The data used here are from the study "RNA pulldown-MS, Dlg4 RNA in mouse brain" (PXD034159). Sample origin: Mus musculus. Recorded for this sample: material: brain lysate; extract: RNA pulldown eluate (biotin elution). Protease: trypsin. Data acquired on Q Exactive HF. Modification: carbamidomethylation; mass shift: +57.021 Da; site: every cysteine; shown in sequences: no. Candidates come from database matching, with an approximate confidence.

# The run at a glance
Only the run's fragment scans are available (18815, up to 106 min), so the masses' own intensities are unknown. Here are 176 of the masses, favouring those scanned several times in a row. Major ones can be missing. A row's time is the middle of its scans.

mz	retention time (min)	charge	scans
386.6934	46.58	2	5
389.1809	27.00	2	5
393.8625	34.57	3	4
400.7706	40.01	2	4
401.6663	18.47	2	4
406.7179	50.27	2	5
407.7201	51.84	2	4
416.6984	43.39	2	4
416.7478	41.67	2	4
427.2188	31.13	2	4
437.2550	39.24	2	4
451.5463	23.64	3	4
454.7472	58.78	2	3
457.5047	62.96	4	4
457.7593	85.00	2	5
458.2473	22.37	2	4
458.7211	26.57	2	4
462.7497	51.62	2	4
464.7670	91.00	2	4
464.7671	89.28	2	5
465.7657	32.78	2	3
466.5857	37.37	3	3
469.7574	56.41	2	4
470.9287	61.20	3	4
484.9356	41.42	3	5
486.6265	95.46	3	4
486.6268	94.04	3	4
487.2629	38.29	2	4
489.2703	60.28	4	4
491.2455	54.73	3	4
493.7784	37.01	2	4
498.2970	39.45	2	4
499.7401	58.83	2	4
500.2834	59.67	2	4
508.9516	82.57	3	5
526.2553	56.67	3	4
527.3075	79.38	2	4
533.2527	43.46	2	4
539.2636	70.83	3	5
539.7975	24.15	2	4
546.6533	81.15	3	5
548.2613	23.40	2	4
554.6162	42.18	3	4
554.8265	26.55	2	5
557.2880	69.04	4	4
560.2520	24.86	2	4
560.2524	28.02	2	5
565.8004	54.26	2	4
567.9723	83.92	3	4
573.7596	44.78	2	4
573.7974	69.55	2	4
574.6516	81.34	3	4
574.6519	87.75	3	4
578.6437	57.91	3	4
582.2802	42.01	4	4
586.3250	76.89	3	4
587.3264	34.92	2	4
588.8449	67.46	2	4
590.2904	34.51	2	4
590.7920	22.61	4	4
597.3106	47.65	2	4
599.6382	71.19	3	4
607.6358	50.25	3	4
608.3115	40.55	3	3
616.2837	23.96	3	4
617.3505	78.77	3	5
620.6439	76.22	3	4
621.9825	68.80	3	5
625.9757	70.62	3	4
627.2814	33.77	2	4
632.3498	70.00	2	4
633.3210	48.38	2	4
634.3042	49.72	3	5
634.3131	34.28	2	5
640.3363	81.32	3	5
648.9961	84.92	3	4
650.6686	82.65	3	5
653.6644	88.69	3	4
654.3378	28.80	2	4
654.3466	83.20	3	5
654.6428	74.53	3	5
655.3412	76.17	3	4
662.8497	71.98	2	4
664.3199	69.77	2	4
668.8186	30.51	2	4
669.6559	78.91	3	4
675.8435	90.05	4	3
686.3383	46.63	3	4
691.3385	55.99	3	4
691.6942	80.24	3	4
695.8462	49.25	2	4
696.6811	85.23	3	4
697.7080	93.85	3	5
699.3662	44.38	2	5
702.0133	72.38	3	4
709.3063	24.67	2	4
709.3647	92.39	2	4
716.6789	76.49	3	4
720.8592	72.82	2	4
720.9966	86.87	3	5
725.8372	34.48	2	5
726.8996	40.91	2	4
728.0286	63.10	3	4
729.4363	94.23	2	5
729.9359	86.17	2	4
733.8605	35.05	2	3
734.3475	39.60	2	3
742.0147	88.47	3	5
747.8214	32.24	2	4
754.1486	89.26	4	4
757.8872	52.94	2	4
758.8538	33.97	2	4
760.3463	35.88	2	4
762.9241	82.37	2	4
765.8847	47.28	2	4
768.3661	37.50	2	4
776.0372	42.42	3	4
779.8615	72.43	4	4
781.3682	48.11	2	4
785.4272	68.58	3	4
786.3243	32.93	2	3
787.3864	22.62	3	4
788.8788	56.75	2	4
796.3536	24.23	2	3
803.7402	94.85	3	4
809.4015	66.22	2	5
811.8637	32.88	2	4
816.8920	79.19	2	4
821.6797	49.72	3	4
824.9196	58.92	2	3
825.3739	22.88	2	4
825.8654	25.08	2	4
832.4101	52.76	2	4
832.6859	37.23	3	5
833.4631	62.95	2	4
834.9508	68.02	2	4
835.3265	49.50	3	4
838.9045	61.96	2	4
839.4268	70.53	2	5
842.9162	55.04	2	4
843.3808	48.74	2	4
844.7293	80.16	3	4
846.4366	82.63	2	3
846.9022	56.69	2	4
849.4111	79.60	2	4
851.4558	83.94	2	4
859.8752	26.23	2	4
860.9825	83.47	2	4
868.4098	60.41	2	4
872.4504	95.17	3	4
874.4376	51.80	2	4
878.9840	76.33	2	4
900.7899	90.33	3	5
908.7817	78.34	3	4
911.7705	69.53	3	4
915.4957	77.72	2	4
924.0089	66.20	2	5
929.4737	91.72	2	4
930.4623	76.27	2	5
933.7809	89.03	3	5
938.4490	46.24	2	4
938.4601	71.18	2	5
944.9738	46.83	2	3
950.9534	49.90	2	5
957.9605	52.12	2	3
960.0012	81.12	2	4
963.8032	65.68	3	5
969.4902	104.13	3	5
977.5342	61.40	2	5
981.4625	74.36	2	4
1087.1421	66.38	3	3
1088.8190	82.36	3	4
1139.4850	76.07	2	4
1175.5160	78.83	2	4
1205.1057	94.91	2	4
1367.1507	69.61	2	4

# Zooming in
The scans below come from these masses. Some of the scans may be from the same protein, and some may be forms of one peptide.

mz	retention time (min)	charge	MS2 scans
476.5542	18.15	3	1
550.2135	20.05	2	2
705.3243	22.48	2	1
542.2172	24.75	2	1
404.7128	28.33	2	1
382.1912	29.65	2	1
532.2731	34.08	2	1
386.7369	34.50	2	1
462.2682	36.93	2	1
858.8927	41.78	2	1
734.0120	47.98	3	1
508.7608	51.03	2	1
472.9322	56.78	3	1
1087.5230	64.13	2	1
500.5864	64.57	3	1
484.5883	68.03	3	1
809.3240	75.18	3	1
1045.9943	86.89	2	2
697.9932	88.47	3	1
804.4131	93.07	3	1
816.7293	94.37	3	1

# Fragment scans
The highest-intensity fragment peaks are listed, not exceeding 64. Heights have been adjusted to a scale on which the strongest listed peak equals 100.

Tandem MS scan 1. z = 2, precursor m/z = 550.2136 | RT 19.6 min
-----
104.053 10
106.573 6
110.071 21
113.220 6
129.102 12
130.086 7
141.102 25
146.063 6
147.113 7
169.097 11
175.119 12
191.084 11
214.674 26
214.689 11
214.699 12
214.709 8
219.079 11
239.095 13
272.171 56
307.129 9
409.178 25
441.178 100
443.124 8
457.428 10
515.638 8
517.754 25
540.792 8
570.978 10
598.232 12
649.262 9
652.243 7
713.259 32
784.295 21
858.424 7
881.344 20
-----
Matches:
1. MSPADGSM[+15.9949]CK (99%)
Explained peaks: 104.053 is immonium M | 129.102 is y1-H2O+ | 130.086 is y1-NH3+ | 147.113 is y1+ | 191.084 is a2+ | 219.079 is b2+ | 409.178 is y8-CH4SO++ | 441.178 is y8++ | 598.232 is y5+ | 649.262 is y6-CH4SO+ | 713.259 is y6+ | 784.295 is y7+ | 881.344 is y8+

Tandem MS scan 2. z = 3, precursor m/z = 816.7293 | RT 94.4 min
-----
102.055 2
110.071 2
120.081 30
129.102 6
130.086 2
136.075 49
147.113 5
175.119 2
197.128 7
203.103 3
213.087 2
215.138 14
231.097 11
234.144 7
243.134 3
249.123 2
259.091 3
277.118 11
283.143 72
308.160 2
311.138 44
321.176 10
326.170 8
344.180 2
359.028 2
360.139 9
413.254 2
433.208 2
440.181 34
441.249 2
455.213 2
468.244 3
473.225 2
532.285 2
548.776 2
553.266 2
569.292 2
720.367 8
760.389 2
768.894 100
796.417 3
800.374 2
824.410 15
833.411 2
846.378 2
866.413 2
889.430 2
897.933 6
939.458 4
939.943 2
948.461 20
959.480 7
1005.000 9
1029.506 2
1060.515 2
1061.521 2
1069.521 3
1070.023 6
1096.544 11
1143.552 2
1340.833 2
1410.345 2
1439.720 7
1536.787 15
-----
Matches:
1. YFEITEEPPFVHYLNTFSSK (99%)
Explained peaks: 102.055 is immonium E | 110.071 is immonium H | 120.081 is immonium F | 129.102 is y1-H2O+ | 130.086 is y1-NH3+ | 136.075 is immonium Y | 147.113 is y1+ | 197.128 is internal IT-H2O | 203.103 is internal TE-CO | 213.087 is internal TE-H2O | 215.138 is internal IT | 231.097 is internal TE | 234.144 is y2+ | 243.134 is internal EI | 249.123 is internal TF | 259.091 is internal EE | 277.118 is internal FE | 283.143 is a2+ | 311.138 is b2+ | 321.176 is y3+ | 326.170 is internal EIT-H2O | 344.180 is internal EIT | 360.139 is internal TEE | 440.181 is b3+ | 441.249 is internal PPFV | 468.244 is y4+ | 473.225 is internal EITE | 548.776 is y9++ | 553.266 is b4+ | 569.292 is y5+ | 720.367 is y12++ | 768.894 is y13++ | 796.417 is y7+ | 824.410 is y14-H2O++ | 833.411 is y14++ | 889.430 is y15-NH3++ | 897.933 is y15++ | 939.458 is y16-H2O++ | 939.943 is y16-NH3++ | 948.461 is y16++ | 959.480 is y8+ | 1005.000 is y17++ | 1060.515 is y18-H2O++ | 1069.521 is y18++ | 1070.023 is y18++ M+1 | 1096.544 is y9+ | 1439.720 is y12+ | 1536.787 is y13+

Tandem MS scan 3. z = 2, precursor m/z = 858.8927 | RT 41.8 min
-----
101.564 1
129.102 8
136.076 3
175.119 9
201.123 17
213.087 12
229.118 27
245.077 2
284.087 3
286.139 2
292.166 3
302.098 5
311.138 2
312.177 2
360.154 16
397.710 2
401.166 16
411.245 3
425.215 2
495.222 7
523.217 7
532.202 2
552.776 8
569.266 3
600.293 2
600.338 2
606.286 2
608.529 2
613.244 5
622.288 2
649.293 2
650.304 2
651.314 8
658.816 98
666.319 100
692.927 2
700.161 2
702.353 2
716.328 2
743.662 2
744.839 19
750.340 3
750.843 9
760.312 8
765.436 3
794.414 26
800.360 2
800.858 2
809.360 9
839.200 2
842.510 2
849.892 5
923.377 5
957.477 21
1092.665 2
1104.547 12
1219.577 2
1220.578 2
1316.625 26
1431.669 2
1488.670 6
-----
Matches:
1. VEGDPDFYKPGSSYR (99%)
Explained peaks: 136.076 is immonium Y | 175.119 is y1+ | 201.123 is a2+ | 213.087 is internal DP | 229.118 is b2+ | 284.087 is internal EGD-H2O | 286.139 is b3+ | 292.166 is internal YK | 302.098 is internal EGD | 311.138 is internal FY | 360.154 is internal PDF | 397.710 is y7++ | 401.166 is b4+ | 425.215 is y3+ | 495.222 is y4-NH3+ | 523.217 is internal PDFY | 552.776 is y9++ | 569.266 is y5+ | 613.244 is b6+ | 649.293 is y6-NH3+ | 650.304 is y11-NH3++ | 651.314 is internal PDFYK | 658.816 is y11++ | 666.319 is y6+ | 716.328 is y12++ | 744.839 is y13++ | 760.312 is b7+ | 794.414 is y7+ | 800.360 is y14-H2O++ | 800.858 is y14-H2O++ M+1 | 809.360 is y14++ | 849.892 is p-H2O++ | 923.377 is b8+ | 957.477 is y8+ | 1104.547 is y9+ | 1219.577 is y10+ | 1220.578 is y10+ M+1 | 1316.625 is y11+ | 1488.670 is y13+

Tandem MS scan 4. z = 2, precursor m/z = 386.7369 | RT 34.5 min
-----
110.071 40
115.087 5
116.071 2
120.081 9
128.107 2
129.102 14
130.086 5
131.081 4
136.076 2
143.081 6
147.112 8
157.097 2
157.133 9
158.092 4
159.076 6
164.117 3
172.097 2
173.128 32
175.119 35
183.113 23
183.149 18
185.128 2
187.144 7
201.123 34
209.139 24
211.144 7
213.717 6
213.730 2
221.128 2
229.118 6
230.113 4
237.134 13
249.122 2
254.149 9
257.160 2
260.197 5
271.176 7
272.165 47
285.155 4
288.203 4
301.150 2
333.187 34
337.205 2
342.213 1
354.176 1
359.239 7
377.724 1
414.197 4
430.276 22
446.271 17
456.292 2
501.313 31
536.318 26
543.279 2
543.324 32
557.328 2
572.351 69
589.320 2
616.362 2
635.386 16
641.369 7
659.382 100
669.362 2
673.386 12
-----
Matches:
1. ISAAAALR (99%)
Explained peaks: 115.087 is internal AA-CO | 131.081 is internal SA-CO | 143.081 is internal AA | 157.133 is internal AL-CO | 158.092 is y1-NH3+ | 159.076 is internal SA | 173.128 is a2+ | 175.119 is y1+ | 183.113 is b2-H2O+ | 185.128 is internal AL | 201.123 is b2+ | 230.113 is internal SAA | 254.149 is b3-H2O+ | 271.176 is y2-NH3+ | 285.155 is internal AAAA | 288.203 is y2+ | 301.150 is internal SAAA | 342.213 is y3-NH3+ | 359.239 is y3+ | 430.276 is y4+ | 501.313 is y5+ | 572.351 is y6+ | 641.369 is y7-H2O+ | 659.382 is y7+

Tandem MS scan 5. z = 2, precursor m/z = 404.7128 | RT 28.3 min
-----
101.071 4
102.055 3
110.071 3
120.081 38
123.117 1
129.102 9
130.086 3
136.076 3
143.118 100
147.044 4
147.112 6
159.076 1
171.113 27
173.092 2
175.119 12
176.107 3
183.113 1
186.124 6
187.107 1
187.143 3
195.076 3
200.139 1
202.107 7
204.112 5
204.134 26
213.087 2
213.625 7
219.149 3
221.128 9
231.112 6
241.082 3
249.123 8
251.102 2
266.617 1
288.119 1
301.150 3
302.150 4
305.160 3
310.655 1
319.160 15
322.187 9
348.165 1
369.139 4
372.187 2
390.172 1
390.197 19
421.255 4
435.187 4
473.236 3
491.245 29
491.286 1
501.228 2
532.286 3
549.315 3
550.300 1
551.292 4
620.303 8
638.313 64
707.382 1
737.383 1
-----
Matches:
1. AVFTADGK (99%)
Explained peaks: 120.081 is immonium F | 129.102 is y1-H2O+ | 130.086 is y1-NH3+ | 143.118 is a2+ | 147.112 is y1+ | 171.113 is b2+ | 173.092 is internal TA | 186.124 is y2-H2O+ | 187.107 is y2-NH3+ | 204.134 is y2+ | 221.128 is internal FT-CO | 231.112 is internal FT-H2O | 249.123 is internal FT | 288.119 is internal TAD | 301.150 is y3-H2O+ | 310.655 is y6-H2O++ | 319.160 is y3+ | 372.187 is y4-H2O+ | 390.197 is y4+ | 435.187 is internal FTAD | 473.236 is y5-H2O+ | 491.245 is y5+ | 620.303 is y6-H2O+ | 638.313 is y6+ | 737.383 is y7+

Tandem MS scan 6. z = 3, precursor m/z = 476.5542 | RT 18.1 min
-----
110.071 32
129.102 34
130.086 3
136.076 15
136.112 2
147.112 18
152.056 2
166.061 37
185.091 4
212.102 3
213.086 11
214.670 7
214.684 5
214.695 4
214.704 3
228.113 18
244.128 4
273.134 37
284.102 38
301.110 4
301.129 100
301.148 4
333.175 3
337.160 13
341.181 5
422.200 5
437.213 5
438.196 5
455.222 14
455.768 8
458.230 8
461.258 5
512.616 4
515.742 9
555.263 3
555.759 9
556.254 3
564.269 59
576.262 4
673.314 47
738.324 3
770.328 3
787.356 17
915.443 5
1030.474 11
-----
Matches:
1. YHPDKNPNEGEK (99%)
Explained peaks: 110.071 is immonium H | 129.102 is y1-H2O+ | 130.086 is y1-NH3+ | 136.076 is immonium Y | 147.112 is y1+ | 185.091 is internal PD-CO | 212.102 is internal NP | 213.086 is internal PD | 244.128 is internal DK | 273.134 is a2+ | 301.129 is b2+ | 333.175 is y3+ | 337.160 is y6++ | 341.181 is internal PDK | 422.200 is y11+++ | 455.222 is internal PDKN | 458.230 is y8++ | 515.742 is y9++ | 555.263 is y10-H2O++ | 555.759 is y10-NH3++ | 564.269 is y10++ | 576.262 is y5+ | 673.314 is y6+ | 738.324 is b6-NH3+ | 770.328 is y7-NH3+ | 787.356 is y7+ | 915.443 is y8+ | 1030.474 is y9+

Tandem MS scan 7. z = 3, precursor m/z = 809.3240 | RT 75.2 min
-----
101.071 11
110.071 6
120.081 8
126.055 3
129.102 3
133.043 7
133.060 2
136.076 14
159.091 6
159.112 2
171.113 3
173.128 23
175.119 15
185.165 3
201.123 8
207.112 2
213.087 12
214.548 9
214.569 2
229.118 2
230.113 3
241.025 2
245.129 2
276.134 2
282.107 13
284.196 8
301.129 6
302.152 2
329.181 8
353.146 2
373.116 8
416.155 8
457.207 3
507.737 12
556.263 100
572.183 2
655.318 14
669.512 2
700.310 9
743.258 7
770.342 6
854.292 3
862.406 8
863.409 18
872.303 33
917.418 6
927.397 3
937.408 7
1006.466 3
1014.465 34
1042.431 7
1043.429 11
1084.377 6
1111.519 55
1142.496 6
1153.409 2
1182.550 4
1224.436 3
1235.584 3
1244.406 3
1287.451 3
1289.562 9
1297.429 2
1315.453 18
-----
Matches:
1. YHDPDDEPDCAPPFDFAFDR (99%)
Explained peaks: 110.071 is immonium H | 120.081 is immonium F | 133.043 is immonium C(cam) | 136.076 is immonium Y | 175.119 is y1+ | 213.087 is internal DP | 245.129 is internal PF | 301.129 is b2+ | 373.116 is internal PDC | 416.155 is b3+ | 457.207 is internal PPFD | 507.737 is y8++ | 556.263 is y9++ | 655.318 is y5+ | 743.258 is b6+ | 770.342 is y6+ | 854.292 is b7-H2O+ | 872.303 is b7+ | 917.418 is y7+ | 1014.465 is y8+ | 1084.377 is b9+ | 1111.519 is y9+ | 1182.550 is y10+ | 1244.406 is b10+ | 1287.451 is a11+ | 1297.429 is b11-H2O+ | 1315.453 is b11+

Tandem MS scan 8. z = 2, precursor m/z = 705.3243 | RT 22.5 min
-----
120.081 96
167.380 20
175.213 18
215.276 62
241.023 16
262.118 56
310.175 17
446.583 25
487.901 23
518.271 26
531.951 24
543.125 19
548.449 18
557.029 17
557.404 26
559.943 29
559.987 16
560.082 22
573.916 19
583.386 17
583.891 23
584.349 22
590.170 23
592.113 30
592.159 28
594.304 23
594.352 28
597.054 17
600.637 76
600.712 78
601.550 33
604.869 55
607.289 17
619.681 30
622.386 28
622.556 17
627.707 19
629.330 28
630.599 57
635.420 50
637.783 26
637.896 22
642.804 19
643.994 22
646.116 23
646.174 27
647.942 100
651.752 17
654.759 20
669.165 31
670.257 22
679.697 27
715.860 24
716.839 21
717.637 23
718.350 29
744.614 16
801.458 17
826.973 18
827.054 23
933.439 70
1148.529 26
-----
Matches:
1. FNSQSQAEAHYK (90%)
Explained peaks: 120.081 is immonium F | 262.118 is b2+ | 310.175 is y2+ | 518.271 is y4+ | 718.350 is y6+ | 933.439 is y8+ | 1148.529 is y10+

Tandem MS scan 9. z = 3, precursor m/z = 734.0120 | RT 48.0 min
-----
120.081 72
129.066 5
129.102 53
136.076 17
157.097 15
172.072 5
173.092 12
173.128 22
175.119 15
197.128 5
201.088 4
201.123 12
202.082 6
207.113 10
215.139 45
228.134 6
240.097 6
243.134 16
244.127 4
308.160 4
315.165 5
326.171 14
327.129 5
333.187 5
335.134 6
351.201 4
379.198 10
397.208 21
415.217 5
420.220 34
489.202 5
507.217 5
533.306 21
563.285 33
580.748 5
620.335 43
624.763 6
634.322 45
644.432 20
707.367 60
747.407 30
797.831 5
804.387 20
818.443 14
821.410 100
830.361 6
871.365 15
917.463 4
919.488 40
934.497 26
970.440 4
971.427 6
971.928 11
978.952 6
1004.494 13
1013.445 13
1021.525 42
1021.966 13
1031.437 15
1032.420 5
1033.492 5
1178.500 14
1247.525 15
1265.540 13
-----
Matches: no reliable match

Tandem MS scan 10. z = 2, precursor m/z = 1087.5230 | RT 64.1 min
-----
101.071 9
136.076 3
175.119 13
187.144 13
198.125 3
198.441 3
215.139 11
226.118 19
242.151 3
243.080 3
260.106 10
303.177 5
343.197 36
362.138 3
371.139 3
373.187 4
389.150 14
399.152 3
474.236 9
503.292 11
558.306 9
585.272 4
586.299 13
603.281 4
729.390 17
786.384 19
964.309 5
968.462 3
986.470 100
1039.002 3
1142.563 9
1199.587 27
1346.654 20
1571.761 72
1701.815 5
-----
Matches:
1. TIQMEPQFGGVPCPETVQR (99%)
Explained peaks: 101.071 is immonium Q | 175.119 is y1+ | 187.144 is a2+ | 198.125 is internal PQ-CO | 215.139 is b2+ | 226.118 is internal PQ | 242.151 is internal IQ | 260.106 is internal QM | 303.177 is y2+ | 343.197 is b3+ | 371.139 is internal QME-H2O | 373.187 is internal IQM | 389.150 is internal QME | 474.236 is b4+ | 503.292 is y4+ | 585.272 is b5-H2O+ | 586.299 is internal PQFGGV | 603.281 is b5+ | 729.390 is y6+ | 786.384 is y14++ | 968.462 is y8-H2O+ | 986.470 is y8+ | 1142.563 is y10+ | 1199.587 is y11+ | 1346.654 is y12+ | 1571.761 is y14+

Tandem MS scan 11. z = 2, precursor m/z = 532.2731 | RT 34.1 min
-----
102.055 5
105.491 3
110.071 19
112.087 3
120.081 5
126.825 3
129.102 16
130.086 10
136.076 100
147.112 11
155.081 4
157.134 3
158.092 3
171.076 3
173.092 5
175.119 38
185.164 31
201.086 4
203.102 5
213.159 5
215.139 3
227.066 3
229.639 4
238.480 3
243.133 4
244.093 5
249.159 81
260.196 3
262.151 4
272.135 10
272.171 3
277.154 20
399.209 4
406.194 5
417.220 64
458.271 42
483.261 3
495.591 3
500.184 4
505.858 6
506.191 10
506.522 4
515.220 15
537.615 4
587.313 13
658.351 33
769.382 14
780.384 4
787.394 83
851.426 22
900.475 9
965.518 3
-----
Matches:
1. YLEAEPVSR (99%)
Explained peaks: 102.055 is immonium E | 112.087 is immonium R-NH3 | 136.076 is immonium Y | 158.092 is y1-NH3+ | 173.092 is internal EA-CO | 175.119 is y1+ | 201.086 is internal EA | 215.139 is internal LE-CO | 229.639 is y4++ | 243.133 is internal LE | 249.159 is a2+ | 262.151 is y2+ | 277.154 is b2+ | 406.194 is b3+ | 458.271 is y4+ | 587.313 is y5+ | 658.351 is y6+ | 769.382 is y7-H2O+ | 787.394 is y7+ | 900.475 is y8+

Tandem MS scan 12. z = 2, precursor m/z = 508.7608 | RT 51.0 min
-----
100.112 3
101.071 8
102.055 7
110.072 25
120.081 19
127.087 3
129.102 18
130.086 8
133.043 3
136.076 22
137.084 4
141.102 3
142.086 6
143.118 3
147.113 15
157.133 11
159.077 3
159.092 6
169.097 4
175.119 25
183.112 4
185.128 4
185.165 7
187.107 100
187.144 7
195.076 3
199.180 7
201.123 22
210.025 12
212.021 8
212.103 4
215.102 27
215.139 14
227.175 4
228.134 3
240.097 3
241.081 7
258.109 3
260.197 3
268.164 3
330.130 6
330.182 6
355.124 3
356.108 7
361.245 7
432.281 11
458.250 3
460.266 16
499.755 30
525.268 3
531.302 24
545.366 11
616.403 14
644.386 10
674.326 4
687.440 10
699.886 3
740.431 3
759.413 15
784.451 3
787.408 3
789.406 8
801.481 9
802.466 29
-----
Matches:
1. QEDLAWVR (99%)
Explained peaks: 101.071 is a1+ | 102.055 is immonium E | 159.092 is immonium W | 175.119 is y1+ | 240.097 is b2-H2O+ | 241.081 is b2-NH3+ | 258.109 is b2+ | 355.124 is b3-H2O+ | 356.108 is b3-NH3+ | 460.266 is y3+ | 499.755 is p-H2O++ | 531.302 is y4+ | 644.386 is y5+ | 759.413 is y6+

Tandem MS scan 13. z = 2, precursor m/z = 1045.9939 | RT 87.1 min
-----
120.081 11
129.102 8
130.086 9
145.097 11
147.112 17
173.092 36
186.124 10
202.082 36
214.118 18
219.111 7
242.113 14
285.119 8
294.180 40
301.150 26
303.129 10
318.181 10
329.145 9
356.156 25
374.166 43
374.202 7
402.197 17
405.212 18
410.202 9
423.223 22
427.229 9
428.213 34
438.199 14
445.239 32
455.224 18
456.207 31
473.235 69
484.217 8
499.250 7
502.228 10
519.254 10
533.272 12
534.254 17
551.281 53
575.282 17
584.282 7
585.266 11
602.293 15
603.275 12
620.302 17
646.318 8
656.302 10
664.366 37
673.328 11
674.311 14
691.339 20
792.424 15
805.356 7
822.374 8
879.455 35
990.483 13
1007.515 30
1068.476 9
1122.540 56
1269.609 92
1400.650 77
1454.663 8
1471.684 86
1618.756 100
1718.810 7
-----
Matches:
1. ATSNVFAMFDQSQIQEFK (99%)
Explained peaks: 120.081 is immonium F | 129.102 is y1-H2O+ | 130.086 is y1-NH3+ | 145.097 is a2+ | 147.112 is y1+ | 173.092 is b2+ | 186.124 is internal NV-CO | 202.082 is internal SN | 214.118 is internal NV | 219.111 is internal FA | 242.113 is b3-H2O+ | 285.119 is internal TSN-H2O | 294.180 is y2+ | 301.150 is internal SNV | 303.129 is internal TSN | 318.181 is internal VFA | 356.156 is b4-H2O+ | 374.166 is b4+ | 402.197 is internal TSNV | 405.212 is y3-H2O+ | 423.223 is y3+ | 445.239 is a5+ | 455.224 is b5-H2O+ | 456.207 is b5-NH3+ | 473.235 is b5+ | 499.250 is internal QIQE | 533.272 is y4-H2O+ | 534.254 is y4-NH3+ | 551.281 is y4+ | 602.293 is b6-H2O+ | 603.275 is b6-NH3+ | 620.302 is b6+ | 664.366 is y5+ | 673.328 is b7-H2O+ | 674.311 is b7-NH3+ | 691.339 is b7+ | 792.424 is y6+ | 805.356 is b8-NH3+ | 822.374 is b8+ | 879.455 is y7+ | 990.483 is y8-NH3+ | 1007.515 is y8+ | 1122.540 is y9+ | 1269.609 is y10+ | 1400.650 is y11+ | 1454.663 is y12-NH3+ | 1471.684 is y12+ | 1618.756 is y13+

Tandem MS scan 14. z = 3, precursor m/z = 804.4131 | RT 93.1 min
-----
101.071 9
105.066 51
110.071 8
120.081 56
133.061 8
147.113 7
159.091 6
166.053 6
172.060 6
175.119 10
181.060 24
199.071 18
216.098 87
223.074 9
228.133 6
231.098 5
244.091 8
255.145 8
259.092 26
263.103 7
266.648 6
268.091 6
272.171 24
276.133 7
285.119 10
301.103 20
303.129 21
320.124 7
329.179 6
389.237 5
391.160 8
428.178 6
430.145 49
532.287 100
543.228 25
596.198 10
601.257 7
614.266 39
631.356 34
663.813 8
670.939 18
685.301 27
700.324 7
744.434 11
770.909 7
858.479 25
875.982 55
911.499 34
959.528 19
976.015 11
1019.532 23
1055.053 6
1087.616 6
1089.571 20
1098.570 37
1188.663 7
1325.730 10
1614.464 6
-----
Matches:
1. SQSASEAPLSQHTLETLLEEIK (99%)
Explained peaks: 101.071 is immonium Q | 110.071 is immonium H | 147.113 is y1+ | 199.071 is b2-NH3+ | 216.098 is b2+ | 285.119 is b3-H2O+ | 303.129 is b3+ | 329.179 is internal LSQ | 389.237 is y3+ | 631.356 is y5+ | 770.909 is y13++ | 875.982 is y15++ | 911.499 is y16++ | 976.015 is y17++ | 1019.532 is y18++ | 1055.053 is y19++ | 1087.616 is y9+ | 1089.571 is y20-H2O++ | 1098.570 is y20++ | 1188.663 is y10+ | 1325.730 is y11+

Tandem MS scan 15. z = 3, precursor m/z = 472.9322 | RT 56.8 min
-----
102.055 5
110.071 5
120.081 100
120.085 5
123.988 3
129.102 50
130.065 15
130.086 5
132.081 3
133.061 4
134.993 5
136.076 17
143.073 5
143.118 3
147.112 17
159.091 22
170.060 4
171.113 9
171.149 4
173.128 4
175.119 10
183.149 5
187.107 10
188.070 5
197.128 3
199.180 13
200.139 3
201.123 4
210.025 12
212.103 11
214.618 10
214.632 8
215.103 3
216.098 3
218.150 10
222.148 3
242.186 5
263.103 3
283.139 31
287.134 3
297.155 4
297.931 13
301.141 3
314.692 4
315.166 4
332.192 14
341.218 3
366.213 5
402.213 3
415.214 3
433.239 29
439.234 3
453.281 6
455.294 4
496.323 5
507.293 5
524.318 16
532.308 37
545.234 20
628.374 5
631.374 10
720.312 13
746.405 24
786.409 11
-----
Matches:
1. KIPNAFDVVTNAK (99%)
Explained peaks: 120.081 is immonium F | 129.102 is y1-H2O+ | 130.086 is y1-NH3+ | 147.112 is y1+ | 187.107 is internal DV-CO | 200.139 is y2-H2O+ | 201.123 is y2-NH3+ | 212.103 is internal PN | 215.103 is internal DV | 216.098 is internal TN | 218.150 is y2+ | 242.186 is b2+ | 263.103 is internal FD | 283.139 is internal PNA | 287.134 is internal TNA | 315.166 is y3-NH3+ | 332.192 is y3+ | 433.239 is y4+ | 453.281 is b4+ | 496.323 is a5+ | 507.293 is b5-NH3+ | 524.318 is b5+ | 532.308 is y5+ | 545.234 is internal PNAFD | 631.374 is y6+ | 746.405 is y7+ | 786.409 is b7+

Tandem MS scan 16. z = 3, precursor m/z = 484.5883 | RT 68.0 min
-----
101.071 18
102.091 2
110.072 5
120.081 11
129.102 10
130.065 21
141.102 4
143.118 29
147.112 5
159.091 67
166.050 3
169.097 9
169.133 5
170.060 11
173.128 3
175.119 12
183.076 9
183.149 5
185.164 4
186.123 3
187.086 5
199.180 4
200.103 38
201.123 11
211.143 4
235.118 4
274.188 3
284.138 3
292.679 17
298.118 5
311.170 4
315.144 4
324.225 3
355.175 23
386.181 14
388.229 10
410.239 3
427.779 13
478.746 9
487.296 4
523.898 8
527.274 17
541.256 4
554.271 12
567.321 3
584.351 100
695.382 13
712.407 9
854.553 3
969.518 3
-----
Matches:
1. AQWPAWQPVNVR (99%)
Explained peaks: 101.071 is immonium Q | 141.102 is internal PA-CO | 159.091 is immonium W | 169.097 is internal PA | 175.119 is y1+ | 183.076 is b2-NH3+ | 200.103 is b2+ | 274.188 is y2+ | 284.138 is internal WP | 292.679 is y5++ | 311.170 is internal PVN | 315.144 is internal QW | 355.175 is internal WPA | 386.181 is b3+ | 388.229 is y3+ | 410.239 is internal PVNV | 487.296 is y4+ | 541.256 is internal WPAW | 554.271 is b5+ | 567.321 is y5-NH3+ | 584.351 is y5+ | 695.382 is y6-NH3+ | 712.407 is y6+ | 969.518 is y8+

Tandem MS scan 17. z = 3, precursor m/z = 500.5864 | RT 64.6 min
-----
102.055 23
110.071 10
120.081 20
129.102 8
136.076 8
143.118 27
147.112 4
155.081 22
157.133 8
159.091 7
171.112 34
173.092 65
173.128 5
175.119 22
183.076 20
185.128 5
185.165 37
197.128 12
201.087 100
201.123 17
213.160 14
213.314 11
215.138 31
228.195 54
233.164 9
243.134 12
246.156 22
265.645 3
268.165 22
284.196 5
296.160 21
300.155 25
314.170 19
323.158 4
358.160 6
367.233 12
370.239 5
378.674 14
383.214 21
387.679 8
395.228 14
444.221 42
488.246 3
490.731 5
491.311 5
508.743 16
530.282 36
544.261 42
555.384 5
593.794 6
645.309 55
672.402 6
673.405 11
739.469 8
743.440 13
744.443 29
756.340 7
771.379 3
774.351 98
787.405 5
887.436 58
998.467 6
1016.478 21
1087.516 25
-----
Matches:
1. EAIVAEIEDFHAR (99%)
Explained peaks: 102.055 is a1+ | 110.071 is immonium H | 120.081 is immonium F | 143.118 is internal VA-CO | 157.133 is internal AI-CO | 171.112 is internal VA | 173.092 is a2+ | 175.119 is y1+ | 183.076 is b2-H2O+ | 185.128 is internal AI | 185.165 is internal IV-CO | 201.087 is b2+ | 213.160 is internal IV | 215.138 is internal EI-CO | 243.134 is internal EI | 246.156 is y2+ | 265.645 is y4++ | 284.196 is internal AIV | 296.160 is b3-H2O+ | 300.155 is internal VAE | 314.170 is b3+ | 323.158 is y5++ | 358.160 is internal IED | 378.674 is y6-H2O++ | 383.214 is y3+ | 387.679 is y6++ | 395.228 is b4-H2O+ | 444.221 is y7++ | 508.743 is y8++ | 530.282 is y4+ | 544.261 is y9++ | 593.794 is y10++ | 645.309 is y5+ | 756.340 is y6-H2O+ | 774.351 is y6+ | 887.436 is y7+ | 998.467 is y8-H2O+ | 1016.478 is y8+ | 1087.516 is y9+

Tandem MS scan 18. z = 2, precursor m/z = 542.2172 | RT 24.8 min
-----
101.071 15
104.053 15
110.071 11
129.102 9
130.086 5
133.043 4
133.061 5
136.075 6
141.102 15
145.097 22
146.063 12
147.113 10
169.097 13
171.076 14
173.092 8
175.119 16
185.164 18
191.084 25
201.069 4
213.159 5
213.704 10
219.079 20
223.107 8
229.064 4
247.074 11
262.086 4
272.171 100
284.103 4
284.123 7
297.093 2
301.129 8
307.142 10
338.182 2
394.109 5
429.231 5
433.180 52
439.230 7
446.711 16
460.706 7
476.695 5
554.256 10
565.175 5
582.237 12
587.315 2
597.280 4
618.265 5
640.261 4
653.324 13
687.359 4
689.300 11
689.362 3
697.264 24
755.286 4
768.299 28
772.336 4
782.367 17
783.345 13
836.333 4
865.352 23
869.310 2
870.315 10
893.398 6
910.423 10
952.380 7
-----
Relative to scan 1, the neutral mass is about 15.99 Da lighter. The peaks in common include scan 1's b2+ and y1+. Shifted by that mass, divided by the ion's charge: that scan's y5+ to 582.237, y6+ to 697.264, y7+ to 768.299, y8+ to 865.352, y8++ to 433.180.
Matches:
1. MSPADGSMCK (99%)
Explained peaks: 104.053 is immonium M | 129.102 is y1-H2O+ | 130.086 is y1-NH3+ | 133.043 is immonium C(cam) | 147.113 is y1+ | 191.084 is a2+ | 201.069 is b2-H2O+ | 219.079 is b2+ | 284.123 is internal PAD | 307.142 is y2+ | 433.180 is y8++ | 476.695 is y9++ | 582.237 is y5+ | 697.264 is y6+ | 768.299 is y7+ | 865.352 is y8+ | 952.380 is y9+
Further peaks fit a co-eluting peptide: TAQEVDTYR (2+, m/z 541.76): 173.092 is b2+ | 175.119 is y1+ | 338.182 is y2+ | 439.230 is y3+ | 554.256 is y4+ | 653.324 is y5+ | 782.367 is y6+ | 910.423 is y7+

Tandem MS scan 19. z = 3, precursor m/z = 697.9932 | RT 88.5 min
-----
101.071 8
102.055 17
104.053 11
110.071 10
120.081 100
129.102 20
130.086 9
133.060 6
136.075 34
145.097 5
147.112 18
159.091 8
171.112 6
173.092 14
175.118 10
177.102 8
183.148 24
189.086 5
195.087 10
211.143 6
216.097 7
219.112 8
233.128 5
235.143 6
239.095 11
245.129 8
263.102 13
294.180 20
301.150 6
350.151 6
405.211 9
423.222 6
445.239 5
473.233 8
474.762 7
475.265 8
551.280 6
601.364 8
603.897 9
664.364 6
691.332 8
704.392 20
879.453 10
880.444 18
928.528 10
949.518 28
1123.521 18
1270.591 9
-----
Relative to scan 13, the neutral mass is about 0.98 Da heavier. The peaks in common include scan 13's b5+, b7+, y1+, y2+, y3+, y4+, y5+ and y7+. Moved by the same mass: scan 13's y9+ to 1123.521, y10+ to 1270.591.
Matches:
1. ATSNVFAMFDQ[+0.9840]SQIQEFK (50%)
2. ATSNVFAMFDQSQ[+0.9840]IQEFK (45%)
The peaks do not settle the modification site.
Explained peaks for the leading candidate: 101.071 is immonium Q | 102.055 is immonium E | 104.053 is immonium M | 120.081 is immonium F | 129.102 is y1-H2O+ | 130.086 is y1-NH3+ | 145.097 is a2+ | 147.112 is y1+ | 173.092 is b2+ | 189.086 is internal TS | 216.097 is internal SQ | 219.112 is internal FA | 263.102 is internal FD | 294.180 is y2+ | 301.150 is internal SNV | 350.151 is internal FAM | 405.211 is y3-H2O+ | 423.222 is y3+ | 445.239 is a5+ | 473.233 is b5+ | 551.280 is y4+ | 664.364 is y5+ | 691.332 is b7+ | 879.453 is y7+ | 1123.521 is y9+ | 1270.591 is y10+

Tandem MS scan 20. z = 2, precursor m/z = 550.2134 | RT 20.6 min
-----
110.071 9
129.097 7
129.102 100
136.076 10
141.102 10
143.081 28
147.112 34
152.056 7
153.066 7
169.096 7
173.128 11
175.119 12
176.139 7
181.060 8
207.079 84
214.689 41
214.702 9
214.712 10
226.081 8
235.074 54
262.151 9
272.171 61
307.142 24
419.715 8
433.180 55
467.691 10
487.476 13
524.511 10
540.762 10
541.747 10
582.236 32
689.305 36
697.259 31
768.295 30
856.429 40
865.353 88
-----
Relative to scan 18, this peptide measures about 15.99 Da heavier. Shared peaks include that scan's y1+, y2+, y5+, y6+, y7+, y8+ and y8++. Moved by the same mass: scan 18's b2+ to 235.074.
Matches:
1. M[+15.9949]SPADGSMCK (99%)
Explained peaks: 129.102 is y1-H2O+ | 141.102 is internal PA-CO | 147.112 is y1+ | 169.096 is internal PA | 207.079 is a2+ | 235.074 is b2+ | 307.142 is y2+ | 433.180 is y8++ | 467.691 is y9-H2O++ | 582.236 is y5+ | 697.259 is y6+ | 768.295 is y7+ | 865.353 is y8+

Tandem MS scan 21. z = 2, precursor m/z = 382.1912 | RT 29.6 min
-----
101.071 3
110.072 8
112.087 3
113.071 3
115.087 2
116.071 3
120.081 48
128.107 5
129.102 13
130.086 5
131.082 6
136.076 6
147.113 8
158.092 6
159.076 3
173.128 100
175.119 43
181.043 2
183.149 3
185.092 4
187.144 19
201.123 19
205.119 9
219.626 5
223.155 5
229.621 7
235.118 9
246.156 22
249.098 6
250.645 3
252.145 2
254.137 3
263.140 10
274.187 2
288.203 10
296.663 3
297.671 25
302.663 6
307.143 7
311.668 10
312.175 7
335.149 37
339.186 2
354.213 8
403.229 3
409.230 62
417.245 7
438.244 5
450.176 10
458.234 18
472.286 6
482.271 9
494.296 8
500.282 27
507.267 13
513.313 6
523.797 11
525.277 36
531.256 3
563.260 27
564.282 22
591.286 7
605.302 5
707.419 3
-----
Matches:
1. GTFPDAR (45%)
Explained peaks: 112.087 is immonium R-NH3 | 120.081 is immonium F | 131.082 is a2+ | 158.092 is y1-NH3+ | 159.076 is b2+ | 175.119 is y1+ | 229.621 is y4++ | 246.156 is y2+ | 458.234 is y4+ | 605.302 is y5+

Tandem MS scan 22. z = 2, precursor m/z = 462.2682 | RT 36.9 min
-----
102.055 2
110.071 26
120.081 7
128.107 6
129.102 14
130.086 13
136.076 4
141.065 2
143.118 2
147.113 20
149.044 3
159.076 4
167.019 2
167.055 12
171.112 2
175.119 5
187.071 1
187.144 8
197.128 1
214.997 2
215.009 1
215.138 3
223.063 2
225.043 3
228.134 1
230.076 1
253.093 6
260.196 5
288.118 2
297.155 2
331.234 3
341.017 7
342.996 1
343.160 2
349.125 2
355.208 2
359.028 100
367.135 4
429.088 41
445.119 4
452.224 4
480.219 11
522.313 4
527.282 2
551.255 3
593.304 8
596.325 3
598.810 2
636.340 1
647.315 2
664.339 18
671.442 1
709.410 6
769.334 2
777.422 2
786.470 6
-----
Matches:
1. HDNIIAIK (99%)
Explained peaks: 110.071 is immonium H | 129.102 is y1-H2O+ | 130.086 is y1-NH3+ | 147.113 is y1+ | 253.093 is b2+ | 260.196 is y2+ | 297.155 is b5++ | 331.234 is y3+ | 343.160 is internal DNI | 349.125 is b3-H2O+ | 367.135 is b3+ | 452.224 is a4+ | 480.219 is b4+ | 593.304 is b5+ | 636.340 is a6+ | 647.315 is b6-NH3+ | 664.339 is b6+ | 671.442 is y6+ | 777.422 is b7+ | 786.470 is y7+

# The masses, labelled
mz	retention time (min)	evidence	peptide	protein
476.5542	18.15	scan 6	YHPDKNPNEGEK	Dnaja1
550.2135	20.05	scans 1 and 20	M[+15.9949]SPADGSMCK	Spon1
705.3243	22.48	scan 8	FNSQSQAEAHYK	Znf385a
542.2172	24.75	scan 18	MSPADGSMCK	Spon1
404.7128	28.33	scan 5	AVFTADGK	Coro6
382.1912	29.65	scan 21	GTFPDAR (only a guess)	Nono, if the peptide is right
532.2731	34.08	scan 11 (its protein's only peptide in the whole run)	YLEAEPVSR	Erg28 (rests on one peptide)
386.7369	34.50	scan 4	ISAAAALR	Mapk7
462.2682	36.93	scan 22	HDNIIAIK	Mapk7
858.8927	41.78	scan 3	VEGDPDFYKPGSSYR	Spon1
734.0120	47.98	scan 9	unknown	-
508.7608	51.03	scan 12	QEDLAWVR	Cep170b
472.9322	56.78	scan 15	KIPNAFDVVTNAK	Mapk7
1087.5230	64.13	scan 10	TIQMEPQFGGVPCPETVQR	Spon1
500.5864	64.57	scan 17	EAIVAEIEDFHAR	Mapk7
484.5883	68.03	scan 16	AQWPAWQPVNVR	Spon1
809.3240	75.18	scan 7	YHDPDDEPDCAPPFDFAFDR	Mapk7
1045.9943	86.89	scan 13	ATSNVFAMFDQSQIQEFK	Myl12b (or a close relative)
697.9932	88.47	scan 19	ATSNVFAMFDQ[+0.9840]SQIQEFK (site uncertain)	Myl12b (or a close relative)
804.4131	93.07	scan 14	SQSASEAPLSQHTLETLLEEIK	Coro6
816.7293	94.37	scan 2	YFEITEEPPFVHYLNTFSSK	Coro6

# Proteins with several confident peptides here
- Scans 1, 3, 10, 16, 18 and 20: 4 peptides of Spondin-1 (Spon1, Q8VCC9). These scans cover residues 65-79, 287-298, 587-596 and 694-712 of its 807 residues.
- Scans 2, 5 and 14: 3 peptides of Coronin-6 (Coro6, Q920M5). These scans cover residues 225-232, 293-312 and 422-443 of its 471 residues.
- Scans 4, 7, 15, 17 and 22: 5 peptides of Mitogen-activated protein kinase 7 (Mapk7, Q9WVS8). These scans cover residues 85-97, 111-118, 336-343, 350-369 and 379-391 of its 806 residues.